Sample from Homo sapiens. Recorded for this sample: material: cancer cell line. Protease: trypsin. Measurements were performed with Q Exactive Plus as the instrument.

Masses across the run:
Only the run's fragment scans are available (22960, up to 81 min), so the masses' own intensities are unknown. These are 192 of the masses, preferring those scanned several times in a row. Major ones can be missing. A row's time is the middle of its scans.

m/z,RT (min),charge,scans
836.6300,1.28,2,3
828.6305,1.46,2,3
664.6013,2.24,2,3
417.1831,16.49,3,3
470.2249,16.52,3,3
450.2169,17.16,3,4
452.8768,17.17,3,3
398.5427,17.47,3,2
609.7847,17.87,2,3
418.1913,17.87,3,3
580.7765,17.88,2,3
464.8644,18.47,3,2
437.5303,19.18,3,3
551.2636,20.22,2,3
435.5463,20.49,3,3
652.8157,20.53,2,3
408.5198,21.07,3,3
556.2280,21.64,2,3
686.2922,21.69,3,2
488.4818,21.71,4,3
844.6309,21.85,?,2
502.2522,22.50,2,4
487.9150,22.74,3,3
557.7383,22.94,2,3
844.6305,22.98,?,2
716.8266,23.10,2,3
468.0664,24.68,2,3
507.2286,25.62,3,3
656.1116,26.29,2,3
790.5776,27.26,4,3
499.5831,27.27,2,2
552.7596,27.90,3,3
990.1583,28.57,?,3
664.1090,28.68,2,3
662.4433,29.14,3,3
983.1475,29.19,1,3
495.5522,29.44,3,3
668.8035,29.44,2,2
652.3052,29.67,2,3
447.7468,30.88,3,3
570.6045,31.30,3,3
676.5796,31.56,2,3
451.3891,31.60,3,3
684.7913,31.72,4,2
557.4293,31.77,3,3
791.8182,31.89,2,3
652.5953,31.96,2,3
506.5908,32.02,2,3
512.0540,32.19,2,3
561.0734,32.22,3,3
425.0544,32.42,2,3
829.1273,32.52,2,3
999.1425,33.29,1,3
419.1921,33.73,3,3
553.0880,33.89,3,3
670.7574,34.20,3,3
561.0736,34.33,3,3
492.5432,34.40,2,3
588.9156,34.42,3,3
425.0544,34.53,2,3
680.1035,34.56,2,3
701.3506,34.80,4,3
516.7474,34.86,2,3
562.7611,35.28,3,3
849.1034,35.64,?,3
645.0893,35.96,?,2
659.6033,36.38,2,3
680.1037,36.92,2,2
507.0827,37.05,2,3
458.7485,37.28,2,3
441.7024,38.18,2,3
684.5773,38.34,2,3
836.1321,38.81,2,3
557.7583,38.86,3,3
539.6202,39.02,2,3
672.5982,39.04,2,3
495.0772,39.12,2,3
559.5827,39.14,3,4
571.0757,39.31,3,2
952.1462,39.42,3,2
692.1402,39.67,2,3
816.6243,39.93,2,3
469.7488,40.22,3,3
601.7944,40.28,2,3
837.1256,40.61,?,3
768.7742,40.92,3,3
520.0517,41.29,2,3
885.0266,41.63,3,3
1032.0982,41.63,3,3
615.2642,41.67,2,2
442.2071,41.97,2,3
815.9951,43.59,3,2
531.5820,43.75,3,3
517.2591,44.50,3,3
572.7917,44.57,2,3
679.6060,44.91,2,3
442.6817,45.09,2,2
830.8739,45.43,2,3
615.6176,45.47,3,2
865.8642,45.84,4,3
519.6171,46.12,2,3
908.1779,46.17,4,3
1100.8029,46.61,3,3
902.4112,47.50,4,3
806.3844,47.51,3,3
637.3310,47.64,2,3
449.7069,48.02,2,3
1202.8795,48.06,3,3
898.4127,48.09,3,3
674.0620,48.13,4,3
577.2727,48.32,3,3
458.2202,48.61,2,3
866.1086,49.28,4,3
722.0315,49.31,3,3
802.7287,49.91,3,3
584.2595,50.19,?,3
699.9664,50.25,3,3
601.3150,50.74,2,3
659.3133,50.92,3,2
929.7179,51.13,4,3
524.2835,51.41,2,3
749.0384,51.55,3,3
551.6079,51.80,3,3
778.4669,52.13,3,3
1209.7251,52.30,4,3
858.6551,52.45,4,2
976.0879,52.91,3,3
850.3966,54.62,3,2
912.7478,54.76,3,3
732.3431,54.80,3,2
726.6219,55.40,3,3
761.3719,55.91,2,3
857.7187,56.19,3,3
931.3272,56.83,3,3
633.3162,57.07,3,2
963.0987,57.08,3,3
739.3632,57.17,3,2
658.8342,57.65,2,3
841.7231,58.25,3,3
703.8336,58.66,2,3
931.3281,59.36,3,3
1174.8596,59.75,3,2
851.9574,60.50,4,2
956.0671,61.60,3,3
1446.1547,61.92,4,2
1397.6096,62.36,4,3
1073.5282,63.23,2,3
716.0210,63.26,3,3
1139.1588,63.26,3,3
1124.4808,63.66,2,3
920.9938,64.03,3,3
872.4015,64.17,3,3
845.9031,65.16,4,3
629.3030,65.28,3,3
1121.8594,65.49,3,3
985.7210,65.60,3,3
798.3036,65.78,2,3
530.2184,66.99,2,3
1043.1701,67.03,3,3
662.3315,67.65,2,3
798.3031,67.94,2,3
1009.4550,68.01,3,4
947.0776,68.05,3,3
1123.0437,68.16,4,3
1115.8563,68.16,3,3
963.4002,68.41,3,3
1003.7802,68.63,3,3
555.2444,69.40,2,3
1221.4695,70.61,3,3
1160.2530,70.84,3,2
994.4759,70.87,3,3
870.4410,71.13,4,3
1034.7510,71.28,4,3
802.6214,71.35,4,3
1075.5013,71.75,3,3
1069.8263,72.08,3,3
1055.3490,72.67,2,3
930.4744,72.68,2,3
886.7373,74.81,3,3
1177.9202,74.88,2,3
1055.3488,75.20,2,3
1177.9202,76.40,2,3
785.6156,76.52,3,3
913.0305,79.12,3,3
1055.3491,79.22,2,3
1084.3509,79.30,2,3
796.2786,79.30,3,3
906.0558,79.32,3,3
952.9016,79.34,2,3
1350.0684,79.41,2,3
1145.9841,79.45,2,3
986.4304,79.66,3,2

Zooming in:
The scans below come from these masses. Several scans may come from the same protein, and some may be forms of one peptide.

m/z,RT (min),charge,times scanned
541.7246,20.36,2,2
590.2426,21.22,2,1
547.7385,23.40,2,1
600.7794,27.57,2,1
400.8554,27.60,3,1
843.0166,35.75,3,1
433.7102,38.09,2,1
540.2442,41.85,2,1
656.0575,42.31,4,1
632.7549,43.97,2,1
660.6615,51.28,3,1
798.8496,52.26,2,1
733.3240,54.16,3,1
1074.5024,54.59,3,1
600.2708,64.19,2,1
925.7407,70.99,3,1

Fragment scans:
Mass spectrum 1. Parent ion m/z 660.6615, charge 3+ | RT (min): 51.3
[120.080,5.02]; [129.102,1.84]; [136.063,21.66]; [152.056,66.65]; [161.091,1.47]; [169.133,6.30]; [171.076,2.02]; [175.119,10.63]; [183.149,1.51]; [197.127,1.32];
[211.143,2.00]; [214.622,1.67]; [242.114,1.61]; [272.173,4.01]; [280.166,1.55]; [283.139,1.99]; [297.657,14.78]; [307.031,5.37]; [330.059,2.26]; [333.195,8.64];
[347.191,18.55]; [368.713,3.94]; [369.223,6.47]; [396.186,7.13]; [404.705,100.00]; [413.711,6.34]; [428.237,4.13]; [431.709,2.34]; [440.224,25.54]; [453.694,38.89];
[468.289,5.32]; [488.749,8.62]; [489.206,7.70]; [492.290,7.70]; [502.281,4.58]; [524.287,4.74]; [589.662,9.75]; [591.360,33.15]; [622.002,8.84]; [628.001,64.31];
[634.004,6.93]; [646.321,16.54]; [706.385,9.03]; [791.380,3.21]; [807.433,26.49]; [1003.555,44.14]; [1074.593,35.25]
Fragment ions:
b7-98(2+)	404.705
precursor-98(3+)	628.001
y9	1003.555
b7(2+)	453.694
y10	1074.593
y5	591.360
y7	807.433
b8-98(2+)	440.224
b6-98(2+)	347.191
b12-98(2+)	646.321
b5-98(2+)	297.657
y1	175.119
y6	706.385
b9-98(2+)	488.749
y4	492.290
b8(2+)	489.206
b6(2+)	396.186
internal-PV-28	169.133
imm. F	120.080
y9(2+)	502.281
b3	428.237
b3(2+)	214.622
internal-PV	197.127
Peptide: DRRPS[Phospho]VDAPVTDVGFLR (confidence 99%)
Protein: Brain-enriched guanylate kinase-associated protein (BEGAIN, Q9BUH8)

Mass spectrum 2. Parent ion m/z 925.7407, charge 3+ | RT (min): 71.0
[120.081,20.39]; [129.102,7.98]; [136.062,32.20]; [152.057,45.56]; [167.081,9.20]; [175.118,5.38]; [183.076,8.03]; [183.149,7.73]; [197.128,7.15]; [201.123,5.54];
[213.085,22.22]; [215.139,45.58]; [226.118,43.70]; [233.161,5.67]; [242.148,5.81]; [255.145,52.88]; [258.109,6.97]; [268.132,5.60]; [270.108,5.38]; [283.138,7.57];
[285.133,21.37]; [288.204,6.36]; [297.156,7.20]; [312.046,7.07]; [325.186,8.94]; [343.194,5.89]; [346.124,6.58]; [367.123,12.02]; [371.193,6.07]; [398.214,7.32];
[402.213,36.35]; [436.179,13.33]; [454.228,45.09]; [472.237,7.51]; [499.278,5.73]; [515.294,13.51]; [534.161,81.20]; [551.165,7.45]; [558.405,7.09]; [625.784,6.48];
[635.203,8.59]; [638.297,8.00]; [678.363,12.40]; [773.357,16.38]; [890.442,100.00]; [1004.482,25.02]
Fragment ions:
y7	890.442
internal-PS[Phospho]PGD	534.161
y2	255.145
internal-LT	215.139
b5-18	454.228
internal-PQ	226.118
y3	402.213
y8	1004.482
internal-DP	213.085
internal-FH	285.133
imm. F	120.081
internal-PDYLFH	773.357
y4	515.294
y5	678.363
b2-18	183.076
internal-GPQ	283.138
b5	472.237
internal-PQA	297.156
internal-LT-18	197.128
b3	258.109
b4	371.193
internal-AGL	242.148
internal-PGD	270.108
Peptide: EAGLTPS[Phospho]PGDPMAGGGPQANPDYLFHV (confidence 65%); else EAGLT[Phospho]PSPGDPMAGGGPQANPDYLFHV (confidence 20%)
The peaks do not settle the modification site.
Protein: Ras-related protein Rab-44 (RAB44, Q7Z6P3)

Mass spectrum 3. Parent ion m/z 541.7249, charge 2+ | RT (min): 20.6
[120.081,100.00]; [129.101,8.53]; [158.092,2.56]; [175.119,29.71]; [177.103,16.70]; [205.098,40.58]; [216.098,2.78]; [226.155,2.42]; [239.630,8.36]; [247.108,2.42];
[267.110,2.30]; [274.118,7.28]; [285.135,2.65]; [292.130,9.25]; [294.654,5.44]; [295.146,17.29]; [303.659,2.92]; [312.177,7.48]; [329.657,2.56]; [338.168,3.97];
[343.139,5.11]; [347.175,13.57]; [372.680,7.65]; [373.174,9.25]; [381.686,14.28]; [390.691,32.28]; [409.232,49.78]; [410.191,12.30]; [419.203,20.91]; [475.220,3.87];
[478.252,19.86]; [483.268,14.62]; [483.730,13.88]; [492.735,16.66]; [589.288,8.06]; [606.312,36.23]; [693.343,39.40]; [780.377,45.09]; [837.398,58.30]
Fragment ions:
imm. F	120.081
y8-98	837.398
y3	409.232
y7-98	780.377
b2	205.098
y6-98	693.343
y5-98	606.312
y7-98(2+)	390.691
y1	175.119
y8-98(2+)	419.203
y4-98	478.252
a2	177.103
precursor-98(2+)	492.735
y6-98(2+)	347.175
b3	292.130
y4-98(2+)	239.630
y2	312.177
b3-18	274.118
y5-98(2+)	303.659
internal-SQ	216.098
y1-17	158.092
Peptide: FGSSQS[Phospho]PHR (confidence 99%)
Protein: Ras-related protein Rab-44 (RAB44, Q7Z6P3)

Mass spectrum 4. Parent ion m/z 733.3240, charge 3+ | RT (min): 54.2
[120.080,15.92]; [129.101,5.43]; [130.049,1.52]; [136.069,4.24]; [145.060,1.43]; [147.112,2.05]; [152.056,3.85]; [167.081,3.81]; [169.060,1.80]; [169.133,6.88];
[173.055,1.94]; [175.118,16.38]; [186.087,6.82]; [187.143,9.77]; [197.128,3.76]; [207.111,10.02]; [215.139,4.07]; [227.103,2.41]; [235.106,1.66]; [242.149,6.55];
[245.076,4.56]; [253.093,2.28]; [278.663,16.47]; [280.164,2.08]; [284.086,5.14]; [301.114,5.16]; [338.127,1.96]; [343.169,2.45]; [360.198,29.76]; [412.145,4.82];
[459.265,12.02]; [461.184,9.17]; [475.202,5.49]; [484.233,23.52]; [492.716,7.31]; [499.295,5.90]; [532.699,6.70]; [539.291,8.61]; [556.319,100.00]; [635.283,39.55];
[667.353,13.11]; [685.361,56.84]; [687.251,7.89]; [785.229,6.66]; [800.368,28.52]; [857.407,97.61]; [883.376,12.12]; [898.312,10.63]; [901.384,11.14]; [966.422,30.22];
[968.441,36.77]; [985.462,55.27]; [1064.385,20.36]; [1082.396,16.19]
Fragment ions:
y5	556.319
y8	857.407
y6	685.361
y9	985.462
y9-17	968.441
y3	360.198
y9-18(2+)	484.233
y5(2+)	278.663
y1	175.118
b9-18	1082.396
imm. F	120.080
y6-18	667.353
y4	459.265
b8-98	901.384
b7	898.312
a2	207.111
internal-LT-28	187.143
y5-17	539.291
b6-98	687.251
internal-PV-28	169.133
internal-QG	186.087
b6	785.229
internal-IQ	242.149
internal-QGD	301.114
internal-DE	245.076
internal-LT	215.139
internal-PV	197.128
y3-17	343.169
internal-EP	227.103
internal-HD	253.093
internal-GD	173.055
b2	235.106
internal-GD-28	145.060
Peptide: SFS[Phospho]MHDLTTIQGDEPVGQR (confidence 85%); else S[Phospho]FSMHDLTTIQGDEPVGQR (confidence 10%)
The peaks do not settle the modification site.
Protein: Receptor expression-enhancing protein 3 (REEP3, Q6NUK4)

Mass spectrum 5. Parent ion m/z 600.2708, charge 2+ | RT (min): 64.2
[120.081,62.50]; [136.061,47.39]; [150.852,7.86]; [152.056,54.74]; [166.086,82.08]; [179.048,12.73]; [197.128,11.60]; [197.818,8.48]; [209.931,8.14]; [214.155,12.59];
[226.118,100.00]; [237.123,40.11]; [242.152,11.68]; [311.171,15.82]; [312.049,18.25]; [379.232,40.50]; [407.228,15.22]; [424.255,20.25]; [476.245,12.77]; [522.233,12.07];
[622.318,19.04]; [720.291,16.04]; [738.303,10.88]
Fragment ions:
internal-PQ	226.118
y1	166.086
imm. F	120.081
y2	237.123
b4-98	424.255
b6-18	720.291
b3-98	311.171
a2	214.155
b4	522.233
b2	242.152
b6	738.303
Peptide: QIS[Phospho]ISEPQAF (confidence 95%); else QISIS[Phospho]EPQAF (confidence 5%)
The peaks do not settle the modification site.
Protein: Ras-related protein Rab-44 (RAB44, Q7Z6P3)

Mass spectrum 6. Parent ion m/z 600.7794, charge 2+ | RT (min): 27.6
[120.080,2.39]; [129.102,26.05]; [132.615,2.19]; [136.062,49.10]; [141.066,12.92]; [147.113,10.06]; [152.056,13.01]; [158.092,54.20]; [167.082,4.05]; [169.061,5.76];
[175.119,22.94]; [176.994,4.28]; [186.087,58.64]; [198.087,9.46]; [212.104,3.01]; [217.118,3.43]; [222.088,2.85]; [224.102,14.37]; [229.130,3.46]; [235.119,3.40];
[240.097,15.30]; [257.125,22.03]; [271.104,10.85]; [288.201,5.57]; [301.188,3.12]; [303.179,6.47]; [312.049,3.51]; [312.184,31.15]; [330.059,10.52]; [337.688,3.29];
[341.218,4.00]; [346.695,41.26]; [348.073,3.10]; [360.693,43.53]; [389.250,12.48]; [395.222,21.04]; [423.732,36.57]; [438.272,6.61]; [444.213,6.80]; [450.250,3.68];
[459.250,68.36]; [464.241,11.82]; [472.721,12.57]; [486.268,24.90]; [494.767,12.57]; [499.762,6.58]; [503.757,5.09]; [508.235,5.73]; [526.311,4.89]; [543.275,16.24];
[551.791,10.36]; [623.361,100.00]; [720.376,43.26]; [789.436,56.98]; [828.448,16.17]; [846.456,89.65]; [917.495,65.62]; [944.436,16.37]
Fragment ions:
y5	623.361
y8-98	846.456
y9-98(2+)	459.250
y9-98	917.495
b2	186.087
y7-98	789.436
a2	158.092
y6-98(2+)	346.695
y8-98(2+)	423.732
y5(2+)	312.184
y1	175.119
b3	257.125
y7-98(2+)	395.222
y8	944.436
b3-17	240.097
y8(2+)	472.721
y10-98(2+)	494.767
y3	389.250
precursor-98(2+)	551.791
y7(2+)	444.213
y5-18(2+)	303.179
b2-17	169.061
y9(2+)	508.235
y2	288.201
y4	526.311
a3	229.130
internal-PH	235.119
Peptide: NAAGPS[Phospho]PHTLR (confidence 99%)
Protein: Rho GTPase-activating protein 17 (ARHGAP17, Q68EM7)

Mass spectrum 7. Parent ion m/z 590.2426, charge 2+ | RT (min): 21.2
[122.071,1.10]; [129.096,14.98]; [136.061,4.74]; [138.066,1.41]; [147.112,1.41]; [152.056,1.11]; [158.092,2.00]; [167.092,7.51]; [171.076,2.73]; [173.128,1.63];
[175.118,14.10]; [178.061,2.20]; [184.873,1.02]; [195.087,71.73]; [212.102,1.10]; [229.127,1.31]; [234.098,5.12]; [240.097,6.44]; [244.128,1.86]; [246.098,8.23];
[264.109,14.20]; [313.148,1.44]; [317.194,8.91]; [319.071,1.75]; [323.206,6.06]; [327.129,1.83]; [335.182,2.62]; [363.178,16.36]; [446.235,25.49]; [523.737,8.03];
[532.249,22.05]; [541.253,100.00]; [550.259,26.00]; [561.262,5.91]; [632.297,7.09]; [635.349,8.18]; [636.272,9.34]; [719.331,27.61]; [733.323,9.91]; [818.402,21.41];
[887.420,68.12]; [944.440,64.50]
Fragment ions:
precursor-98(2+)	541.253
b2	195.087
y9-98	887.420
y10-98	944.440
y7	719.331
y4	446.235
y8	818.402
b4-98	363.178
b3-98	264.109
y1	175.118
b7-98	636.272
y3	317.194
a2	167.092
y6	632.297
y5	561.262
y1-17	158.092
y2-17	229.127
Peptide: HGS[Phospho]VSADEAAR (confidence 99%)
Protein: Ceroid-lipofuscinosis neuronal protein 6 (CLN6, Q9NWW5)

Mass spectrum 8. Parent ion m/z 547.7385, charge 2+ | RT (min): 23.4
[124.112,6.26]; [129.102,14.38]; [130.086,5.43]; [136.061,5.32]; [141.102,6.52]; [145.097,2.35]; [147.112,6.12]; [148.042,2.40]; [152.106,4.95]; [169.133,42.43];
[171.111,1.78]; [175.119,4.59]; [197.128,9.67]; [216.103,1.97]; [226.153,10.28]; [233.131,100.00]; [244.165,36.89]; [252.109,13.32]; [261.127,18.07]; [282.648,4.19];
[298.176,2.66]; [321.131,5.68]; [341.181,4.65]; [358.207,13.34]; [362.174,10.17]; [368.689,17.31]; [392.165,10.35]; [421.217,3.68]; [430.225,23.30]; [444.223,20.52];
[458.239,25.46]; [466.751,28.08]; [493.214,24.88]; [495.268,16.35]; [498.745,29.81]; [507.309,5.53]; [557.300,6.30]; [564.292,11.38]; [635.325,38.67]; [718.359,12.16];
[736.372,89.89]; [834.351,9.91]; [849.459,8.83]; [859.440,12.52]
Fragment ions:
a2	233.131
y7-98	736.372
y6-98	635.325
y2	244.165
precursor-98(2+)	498.745
b2	261.127
y7-98(2+)	368.689
y4	495.268
y1-18	129.102
y3	358.207
internal-HN	252.109
y5-98	564.292
y2-18	226.153
b3	362.174
y7	834.351
b2-64	197.128
y8-98	849.459
y1	147.112
y1-17	130.086
y3-17	341.181
y5-98(2+)	282.648
b3-64	298.176
Peptide: M[Oxidation]ITAS[Phospho]HNPK (confidence 99%)
Protein: Phosphopentomutase (PGM2, Q96G03)

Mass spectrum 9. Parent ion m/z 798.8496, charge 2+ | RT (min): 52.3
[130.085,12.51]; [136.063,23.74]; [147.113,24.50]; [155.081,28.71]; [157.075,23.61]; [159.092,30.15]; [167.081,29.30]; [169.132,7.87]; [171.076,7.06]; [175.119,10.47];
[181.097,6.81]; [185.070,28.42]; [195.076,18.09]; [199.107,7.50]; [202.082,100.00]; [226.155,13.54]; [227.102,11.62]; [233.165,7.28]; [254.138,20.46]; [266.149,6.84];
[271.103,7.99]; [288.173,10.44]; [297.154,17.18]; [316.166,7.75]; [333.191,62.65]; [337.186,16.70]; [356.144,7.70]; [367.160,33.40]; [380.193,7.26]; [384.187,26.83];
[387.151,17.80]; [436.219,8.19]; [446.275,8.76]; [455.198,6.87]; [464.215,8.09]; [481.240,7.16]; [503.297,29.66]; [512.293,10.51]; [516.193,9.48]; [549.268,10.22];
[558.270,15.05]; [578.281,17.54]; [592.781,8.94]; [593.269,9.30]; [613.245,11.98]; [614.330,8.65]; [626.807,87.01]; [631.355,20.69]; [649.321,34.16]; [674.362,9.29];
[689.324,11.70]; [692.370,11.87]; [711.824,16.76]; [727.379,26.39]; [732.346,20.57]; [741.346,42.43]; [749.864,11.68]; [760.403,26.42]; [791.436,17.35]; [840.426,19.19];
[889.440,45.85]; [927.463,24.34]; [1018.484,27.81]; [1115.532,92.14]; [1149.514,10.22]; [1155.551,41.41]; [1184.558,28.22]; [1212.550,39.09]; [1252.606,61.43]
Fragment ions:
b2	202.082
y9	1115.532
y2	333.191
y7	889.440
y11-98(2+)	649.321
imm. W	159.092
y4	503.297
y10-98	1184.558
y8	1018.484
b4-98	384.187
y6	760.403
y1	147.113
y5	631.355
internal-EEQ	387.151
b3-18	297.154
y9(2+)	558.270
y1-17	130.085
internal-PEEEQ	613.245
precursor-98(2+)	749.864
internal-PE	227.102
y9-18(2+)	549.268
internal-EEEQ	516.193
y10-98(2+)	592.781
y3	446.275
y5-17	614.330
y7-18(2+)	436.219
y2-17	316.166
internal-PEE	356.144
internal-PE-28	199.107
b5-98	481.240
Peptide: SNLS[Phospho]PEEEQGLWK (confidence 99%)
Protein: Protein FAM76B (FAM76B, Q5HYJ3)

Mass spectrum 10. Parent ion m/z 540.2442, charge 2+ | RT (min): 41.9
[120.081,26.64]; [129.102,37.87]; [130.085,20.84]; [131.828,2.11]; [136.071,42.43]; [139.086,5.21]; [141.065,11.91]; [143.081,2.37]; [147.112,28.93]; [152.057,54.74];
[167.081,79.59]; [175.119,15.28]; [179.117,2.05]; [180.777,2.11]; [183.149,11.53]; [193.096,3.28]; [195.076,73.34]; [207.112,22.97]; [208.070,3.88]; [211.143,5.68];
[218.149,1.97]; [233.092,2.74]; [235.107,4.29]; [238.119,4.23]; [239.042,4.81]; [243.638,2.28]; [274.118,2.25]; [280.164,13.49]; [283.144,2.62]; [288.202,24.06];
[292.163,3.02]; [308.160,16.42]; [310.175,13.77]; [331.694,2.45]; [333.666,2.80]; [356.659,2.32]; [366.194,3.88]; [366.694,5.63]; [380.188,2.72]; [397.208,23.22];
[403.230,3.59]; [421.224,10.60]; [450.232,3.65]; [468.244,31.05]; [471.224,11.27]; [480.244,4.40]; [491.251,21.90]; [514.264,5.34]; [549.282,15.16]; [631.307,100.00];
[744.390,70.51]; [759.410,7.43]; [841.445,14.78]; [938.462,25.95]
Fragment ions:
y5	631.307
y6	744.390
y1-18	129.102
y4	468.244
y1	147.112
y3	397.208
internal-YA-28	207.112
precursor-98(2+)	491.251
y1-17	130.085
y7	841.445
y2	310.175
b2-98	141.065
internal-PL-28	183.149
y7(2+)	421.224
internal-PL	211.143
b5-98	514.264
b2	239.042
internal-YA	235.107
b3-98	238.119
y4-18	450.232
y2-18	292.163
Peptide: AS[Phospho]PLYASYK (confidence 99%)
Protein: Brain-enriched guanylate kinase-associated protein (BEGAIN, Q9BUH8)

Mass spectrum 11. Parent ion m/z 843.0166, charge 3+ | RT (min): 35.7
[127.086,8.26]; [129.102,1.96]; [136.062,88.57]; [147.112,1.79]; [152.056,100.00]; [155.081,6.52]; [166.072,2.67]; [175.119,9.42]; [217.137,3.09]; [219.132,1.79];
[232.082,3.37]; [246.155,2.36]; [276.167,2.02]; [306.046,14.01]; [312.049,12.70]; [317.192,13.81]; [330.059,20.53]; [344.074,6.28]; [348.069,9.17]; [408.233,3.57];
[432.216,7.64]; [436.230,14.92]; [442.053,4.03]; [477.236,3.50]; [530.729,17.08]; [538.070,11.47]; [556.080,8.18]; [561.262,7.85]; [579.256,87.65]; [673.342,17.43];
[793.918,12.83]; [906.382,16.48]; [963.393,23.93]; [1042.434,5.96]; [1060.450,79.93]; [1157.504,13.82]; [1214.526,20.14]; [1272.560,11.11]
Fragment ions:
y11(2+)	579.256
y10	1060.450
y9	963.393
y12	1214.526
b8-98	673.342
y10(2+)	530.729
y8	906.382
b5	436.230
y11	1157.504
y3	317.192
b15-98	1272.560
y1	175.119
internal-PG-28	127.086
y5	561.262
y4	432.216
internal-PG	155.081
y10-18	1042.434
a5	408.233
y2	246.155
Peptide: AGLGHPAS[Phospho]PGGSEDGPPGSEEEDAAR (confidence 80%); else AGLGHPASPGGS[Phospho]EDGPPGSEEEDAAR (confidence 10%)
The peaks do not settle the modification site.
Protein: AT-rich interactive domain-containing protein 3A (ARID3A, Q99856)

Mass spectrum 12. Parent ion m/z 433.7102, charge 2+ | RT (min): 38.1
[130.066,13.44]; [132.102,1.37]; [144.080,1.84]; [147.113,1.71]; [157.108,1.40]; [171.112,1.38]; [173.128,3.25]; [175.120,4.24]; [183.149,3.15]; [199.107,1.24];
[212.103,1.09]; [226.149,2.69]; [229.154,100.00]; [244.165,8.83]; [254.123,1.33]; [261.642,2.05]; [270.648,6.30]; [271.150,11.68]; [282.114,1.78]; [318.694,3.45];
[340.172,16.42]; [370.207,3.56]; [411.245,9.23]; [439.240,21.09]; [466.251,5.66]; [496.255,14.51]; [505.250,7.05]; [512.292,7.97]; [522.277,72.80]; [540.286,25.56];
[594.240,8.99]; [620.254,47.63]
Fragment ions:
y2	229.154
b5-18	620.254
b5-98	540.286
b4-98	439.240
b3-98	340.172
b2	271.150
b5-98(2+)	270.648
internal-TP-28	171.112
y1	132.102
b2-17	254.123
internal-TP	199.107
Peptide: RNS[Phospho]VTPL (confidence 99%)
Protein: 6-phosphofructo-2-kinase/fructose-2,6-bisphosphatase 3 (PFKFB3, Q16875)

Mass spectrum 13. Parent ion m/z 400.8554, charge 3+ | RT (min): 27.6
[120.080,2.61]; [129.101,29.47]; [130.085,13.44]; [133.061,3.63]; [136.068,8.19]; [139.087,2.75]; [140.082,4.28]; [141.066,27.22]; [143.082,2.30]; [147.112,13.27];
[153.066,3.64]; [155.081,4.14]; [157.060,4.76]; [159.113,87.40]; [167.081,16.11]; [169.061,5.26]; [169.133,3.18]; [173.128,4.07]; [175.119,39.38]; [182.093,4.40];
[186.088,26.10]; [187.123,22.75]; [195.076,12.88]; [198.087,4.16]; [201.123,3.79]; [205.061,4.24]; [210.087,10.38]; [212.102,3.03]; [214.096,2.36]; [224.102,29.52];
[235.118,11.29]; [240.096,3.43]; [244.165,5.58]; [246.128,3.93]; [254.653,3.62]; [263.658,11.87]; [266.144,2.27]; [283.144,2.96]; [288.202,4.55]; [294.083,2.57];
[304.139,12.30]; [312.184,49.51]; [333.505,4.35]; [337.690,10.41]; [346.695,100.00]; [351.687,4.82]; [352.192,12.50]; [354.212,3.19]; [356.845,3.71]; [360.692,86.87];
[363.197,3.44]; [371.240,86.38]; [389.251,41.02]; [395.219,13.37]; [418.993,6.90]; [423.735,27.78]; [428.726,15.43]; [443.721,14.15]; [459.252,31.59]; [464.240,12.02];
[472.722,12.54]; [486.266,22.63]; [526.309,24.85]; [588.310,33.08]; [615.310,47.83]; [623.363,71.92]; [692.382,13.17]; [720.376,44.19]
Same neutral mass as scan 6, at another charge and at about the same time. The peaks in common include scan 6's b2, y1, y2, y3, y4, y5, y5(2+) and y8(2+).
Fragment ions:
y6-98(2+)	346.695
y3-18	371.240
y5	623.363
y5(2+)	312.184
y3	389.251
y1	175.119
y9-98(2+)	459.252
y8-98(2+)	423.735
b2	186.088
y4	526.309
y7-98(2+)	395.219
y6-98	692.382
y8(2+)	472.722
y4(2+)	263.658
internal-PH	235.118
b2-17	169.061
y2	288.202
internal-GP	155.081
y4-18(2+)	254.653
b3-17	240.096
internal-AA	143.082
Peptide: NAAGPS[Phospho]PHTLR (confidence 99%)
Protein: Rho GTPase-activating protein 17 (ARHGAP17, Q68EM7)

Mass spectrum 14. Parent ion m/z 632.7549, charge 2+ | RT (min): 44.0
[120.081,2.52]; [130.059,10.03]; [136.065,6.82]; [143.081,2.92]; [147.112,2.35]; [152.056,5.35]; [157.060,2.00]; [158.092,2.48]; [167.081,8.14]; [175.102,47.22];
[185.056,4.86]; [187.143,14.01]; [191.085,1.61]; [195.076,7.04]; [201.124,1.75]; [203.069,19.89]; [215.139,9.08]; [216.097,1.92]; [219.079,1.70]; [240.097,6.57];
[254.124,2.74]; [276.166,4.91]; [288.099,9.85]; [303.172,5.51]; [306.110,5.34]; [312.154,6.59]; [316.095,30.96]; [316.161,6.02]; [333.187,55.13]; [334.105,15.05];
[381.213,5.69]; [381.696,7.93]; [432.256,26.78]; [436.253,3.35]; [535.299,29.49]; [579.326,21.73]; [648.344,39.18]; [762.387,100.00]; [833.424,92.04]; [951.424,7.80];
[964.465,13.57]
Fragment ions:
y7-98	762.387
y8-98	833.424
y3	333.187
y6-98	648.344
b3-18	316.095
y4	432.256
y5	579.326
b2	203.069
b3	334.105
y9-98	964.465
y7-98(2+)	381.696
y3-17	316.161
a3	306.110
y2	276.166
b2-18	185.056
imm. F	120.081
y1-17	158.092
internal-SM	219.079
internal-SM-28	191.085
Peptide: DSMANS[Phospho]FVGTR (confidence 99%)
Protein: Dual specificity mitogen-activated protein kinase kinase 2 (MAP2K2, P36507) (or a close relative)

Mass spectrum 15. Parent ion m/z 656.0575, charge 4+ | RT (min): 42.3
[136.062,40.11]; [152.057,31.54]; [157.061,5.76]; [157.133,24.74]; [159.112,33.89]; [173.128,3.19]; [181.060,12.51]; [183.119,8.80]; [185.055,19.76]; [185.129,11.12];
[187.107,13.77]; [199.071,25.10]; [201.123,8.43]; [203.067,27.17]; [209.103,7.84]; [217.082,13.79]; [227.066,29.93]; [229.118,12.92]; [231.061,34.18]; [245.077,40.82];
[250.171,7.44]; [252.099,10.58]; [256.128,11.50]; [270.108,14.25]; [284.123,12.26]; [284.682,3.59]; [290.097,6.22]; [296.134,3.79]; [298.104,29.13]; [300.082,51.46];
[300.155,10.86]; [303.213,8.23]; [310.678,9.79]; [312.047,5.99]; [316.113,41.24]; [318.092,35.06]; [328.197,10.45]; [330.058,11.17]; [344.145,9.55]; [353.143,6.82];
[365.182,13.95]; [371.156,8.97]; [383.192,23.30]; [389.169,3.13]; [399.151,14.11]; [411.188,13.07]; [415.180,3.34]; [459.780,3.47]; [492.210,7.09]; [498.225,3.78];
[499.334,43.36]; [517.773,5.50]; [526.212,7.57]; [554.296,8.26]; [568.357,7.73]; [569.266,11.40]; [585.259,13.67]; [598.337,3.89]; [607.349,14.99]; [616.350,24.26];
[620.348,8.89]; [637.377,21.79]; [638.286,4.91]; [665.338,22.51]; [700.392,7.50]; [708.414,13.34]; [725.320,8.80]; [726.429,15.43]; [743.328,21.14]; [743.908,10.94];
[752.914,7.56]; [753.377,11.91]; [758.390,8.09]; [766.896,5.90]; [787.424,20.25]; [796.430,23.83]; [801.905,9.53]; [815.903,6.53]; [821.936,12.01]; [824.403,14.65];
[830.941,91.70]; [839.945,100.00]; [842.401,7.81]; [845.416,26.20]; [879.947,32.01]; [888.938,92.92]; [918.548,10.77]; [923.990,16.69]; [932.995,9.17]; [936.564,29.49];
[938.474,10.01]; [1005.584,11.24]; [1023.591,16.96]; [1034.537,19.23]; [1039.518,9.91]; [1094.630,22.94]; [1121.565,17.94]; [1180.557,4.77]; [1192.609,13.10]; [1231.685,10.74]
Fragment ions:
y17-98(2+)	839.945
y17(2+)	888.938
internal-DDS-18	300.082
y4	499.334
b3	316.113
b2	245.077
internal-DDS	318.092
internal-DD	231.061
internal-SV-28	159.112
b2-18	227.066
y9-98	936.564
b3-18	298.104
internal-DS	203.067
y16(2+)	845.416
internal-AL-28	157.133
y12-98(2+)	616.350
y16-98(2+)	796.430
y11-98	1094.630
y12(2+)	665.338
internal-DS-18	185.055
y9	1034.537
y10	1121.565
y10-98	1023.591
y7-98	726.429
y7	824.403
a2	217.082
internal-SV	187.107
y11	1192.609
b4-18	411.188
internal-LD	229.118
y6	753.377
internal-ASP	256.128
internal-AL	185.129
internal-DAL	300.155
y12-98	1231.685
y6-98(2+)	328.197
y18(2+)	938.474
y20(2+)	1039.518
internal-LDD	344.145
y15(2+)	801.905
y19-98(2+)	932.995
internal-LD-28	201.123
y2	303.213
y14(2+)	758.390
internal-HA	209.103
y5-98	568.357
b5-18	526.212
y15-98(2+)	752.914
y4(2+)	250.171
y9(2+)	517.773
y23-17(2+)	1180.557
internal-HAS	296.134
y5-98(2+)	284.682
internal-DALD	415.180
internal-DSVS	389.169
Peptide: EDALDDSVSSSSVHASPLASS[Phospho]PVRK (confidence 98%)
Protein: E3 SUMO-protein ligase RanBP2 (RANBP2, P49792) (or a close relative)

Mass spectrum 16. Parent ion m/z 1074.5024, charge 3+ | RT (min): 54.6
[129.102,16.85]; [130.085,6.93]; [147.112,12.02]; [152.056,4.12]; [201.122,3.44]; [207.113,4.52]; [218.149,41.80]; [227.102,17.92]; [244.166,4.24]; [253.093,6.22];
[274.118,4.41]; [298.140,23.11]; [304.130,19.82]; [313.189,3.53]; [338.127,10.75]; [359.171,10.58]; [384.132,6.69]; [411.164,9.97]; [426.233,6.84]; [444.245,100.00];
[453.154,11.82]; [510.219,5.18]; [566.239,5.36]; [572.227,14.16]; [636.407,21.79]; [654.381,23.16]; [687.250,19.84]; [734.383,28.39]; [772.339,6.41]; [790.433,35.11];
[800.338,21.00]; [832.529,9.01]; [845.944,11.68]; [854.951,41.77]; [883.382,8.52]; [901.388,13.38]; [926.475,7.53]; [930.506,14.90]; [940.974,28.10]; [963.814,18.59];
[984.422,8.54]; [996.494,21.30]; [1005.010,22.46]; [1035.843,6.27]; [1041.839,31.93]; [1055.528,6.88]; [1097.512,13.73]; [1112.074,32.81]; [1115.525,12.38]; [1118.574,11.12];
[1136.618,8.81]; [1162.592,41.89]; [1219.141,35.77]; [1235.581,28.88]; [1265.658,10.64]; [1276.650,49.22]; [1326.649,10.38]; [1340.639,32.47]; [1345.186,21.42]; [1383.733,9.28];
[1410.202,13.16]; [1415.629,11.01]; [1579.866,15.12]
Relative to scan 4, the neutral mass is about 1023.54 Da heavier. Shifted by that mass, divided by the ion's charge: that scan's y3 to 1383.733 (y12 here), y5 to 1579.866 (y14 here), y5(2+) to 790.433 (y14(2+) here).
Fragment ions:
y4	444.245
y23(2+)	1276.650
y21(2+)	1162.592
y2	218.149
y15(2+)	854.951
y22(2+)	1219.141
y14(2+)	790.433
y20(2+)	1112.074
b24-98(2+)	1340.639
precursor-98(3+)	1041.839
b22-98(2+)	1235.581
y17(2+)	940.974
y6	654.381
internal-PEA	298.140
y18(2+)	1005.010
y24(2+)	1345.186
y18-17(2+)	996.494
b7-98	800.338
b6-98	687.250
b3-98	304.130
internal-EP	227.102
y1-18	129.102
y14	1579.866
b5-98	572.227
b8-98	901.388
b10-98	1115.525
y1	147.112
y15-18(2+)	845.944
b13-98	1415.629
y12	1383.733
y1-17	130.085
y4-18	426.233
internal-MHD	384.132
internal-HD	253.093
a2	207.113
y2-17	201.122
Peptide: SFS[Phospho]MHDLTTIQGDEPVGQRPYQPLPEAK (confidence 65%); else S[Phospho]FSMHDLTTIQGDEPVGQRPYQPLPEAK (confidence 35%)
The peaks do not settle the modification site.
Protein: Receptor expression-enhancing protein 3 (REEP3, Q6NUK4)

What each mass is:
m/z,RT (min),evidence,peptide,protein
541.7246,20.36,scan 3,FGSSQS[Phospho]PHR,RAB44
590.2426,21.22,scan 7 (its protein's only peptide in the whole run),HGS[Phospho]VSADEAAR,CLN6 (rests on one peptide)
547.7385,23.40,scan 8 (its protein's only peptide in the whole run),M[Oxidation]ITAS[Phospho]HNPK,PGM2 (rests on one peptide)
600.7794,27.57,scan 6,NAAGPS[Phospho]PHTLR,ARHGAP17
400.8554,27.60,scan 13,NAAGPS[Phospho]PHTLR,ARHGAP17
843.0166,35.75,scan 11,AGLGHPAS[Phospho]PGGSEDGPPGSEEEDAAR (site uncertain),ARID3A
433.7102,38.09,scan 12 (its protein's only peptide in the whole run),RNS[Phospho]VTPL,PFKFB3 (rests on one peptide)
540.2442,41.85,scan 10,AS[Phospho]PLYASYK,BEGAIN
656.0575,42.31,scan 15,EDALDDSVSSSSVHASPLASS[Phospho]PVRK,RANBP2 (or a close relative)
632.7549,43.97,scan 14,DSMANS[Phospho]FVGTR,MAP2K2 (or a close relative)
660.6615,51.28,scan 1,DRRPS[Phospho]VDAPVTDVGFLR,BEGAIN
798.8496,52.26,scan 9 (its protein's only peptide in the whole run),SNLS[Phospho]PEEEQGLWK,FAM76B (rests on one peptide)
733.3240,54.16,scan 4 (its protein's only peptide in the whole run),SFS[Phospho]MHDLTTIQGDEPVGQR (site uncertain),REEP3 (rests on one peptide)
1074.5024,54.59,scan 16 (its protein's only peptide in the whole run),SFS[Phospho]MHDLTTIQGDEPVGQRPYQPLPEAK (site uncertain),REEP3 (rests on one peptide)
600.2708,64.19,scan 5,QIS[Phospho]ISEPQAF (site uncertain),RAB44
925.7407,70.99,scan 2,EAGLTPS[Phospho]PGDPMAGGGPQANPDYLFHV (site uncertain),RAB44

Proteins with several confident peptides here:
- Scans 1 and 10: 2 peptides of Brain-enriched guanylate kinase-associated protein (BEGAIN, Q9BUH8). These scans cover residues 242-258 and 464-472 of its 593 residues.
- Scans 2, 3 and 5: 3 peptides of Ras-related protein Rab-44 (RAB44, Q7Z6P3). These scans cover residues 110-118, 409-418 and 810-836 of its 1021 residues.
- Scans 4 and 16: 2 peptides of Receptor expression-enhancing protein 3 (REEP3, Q6NUK4). These scans cover residues 150-177 of its 255 residues.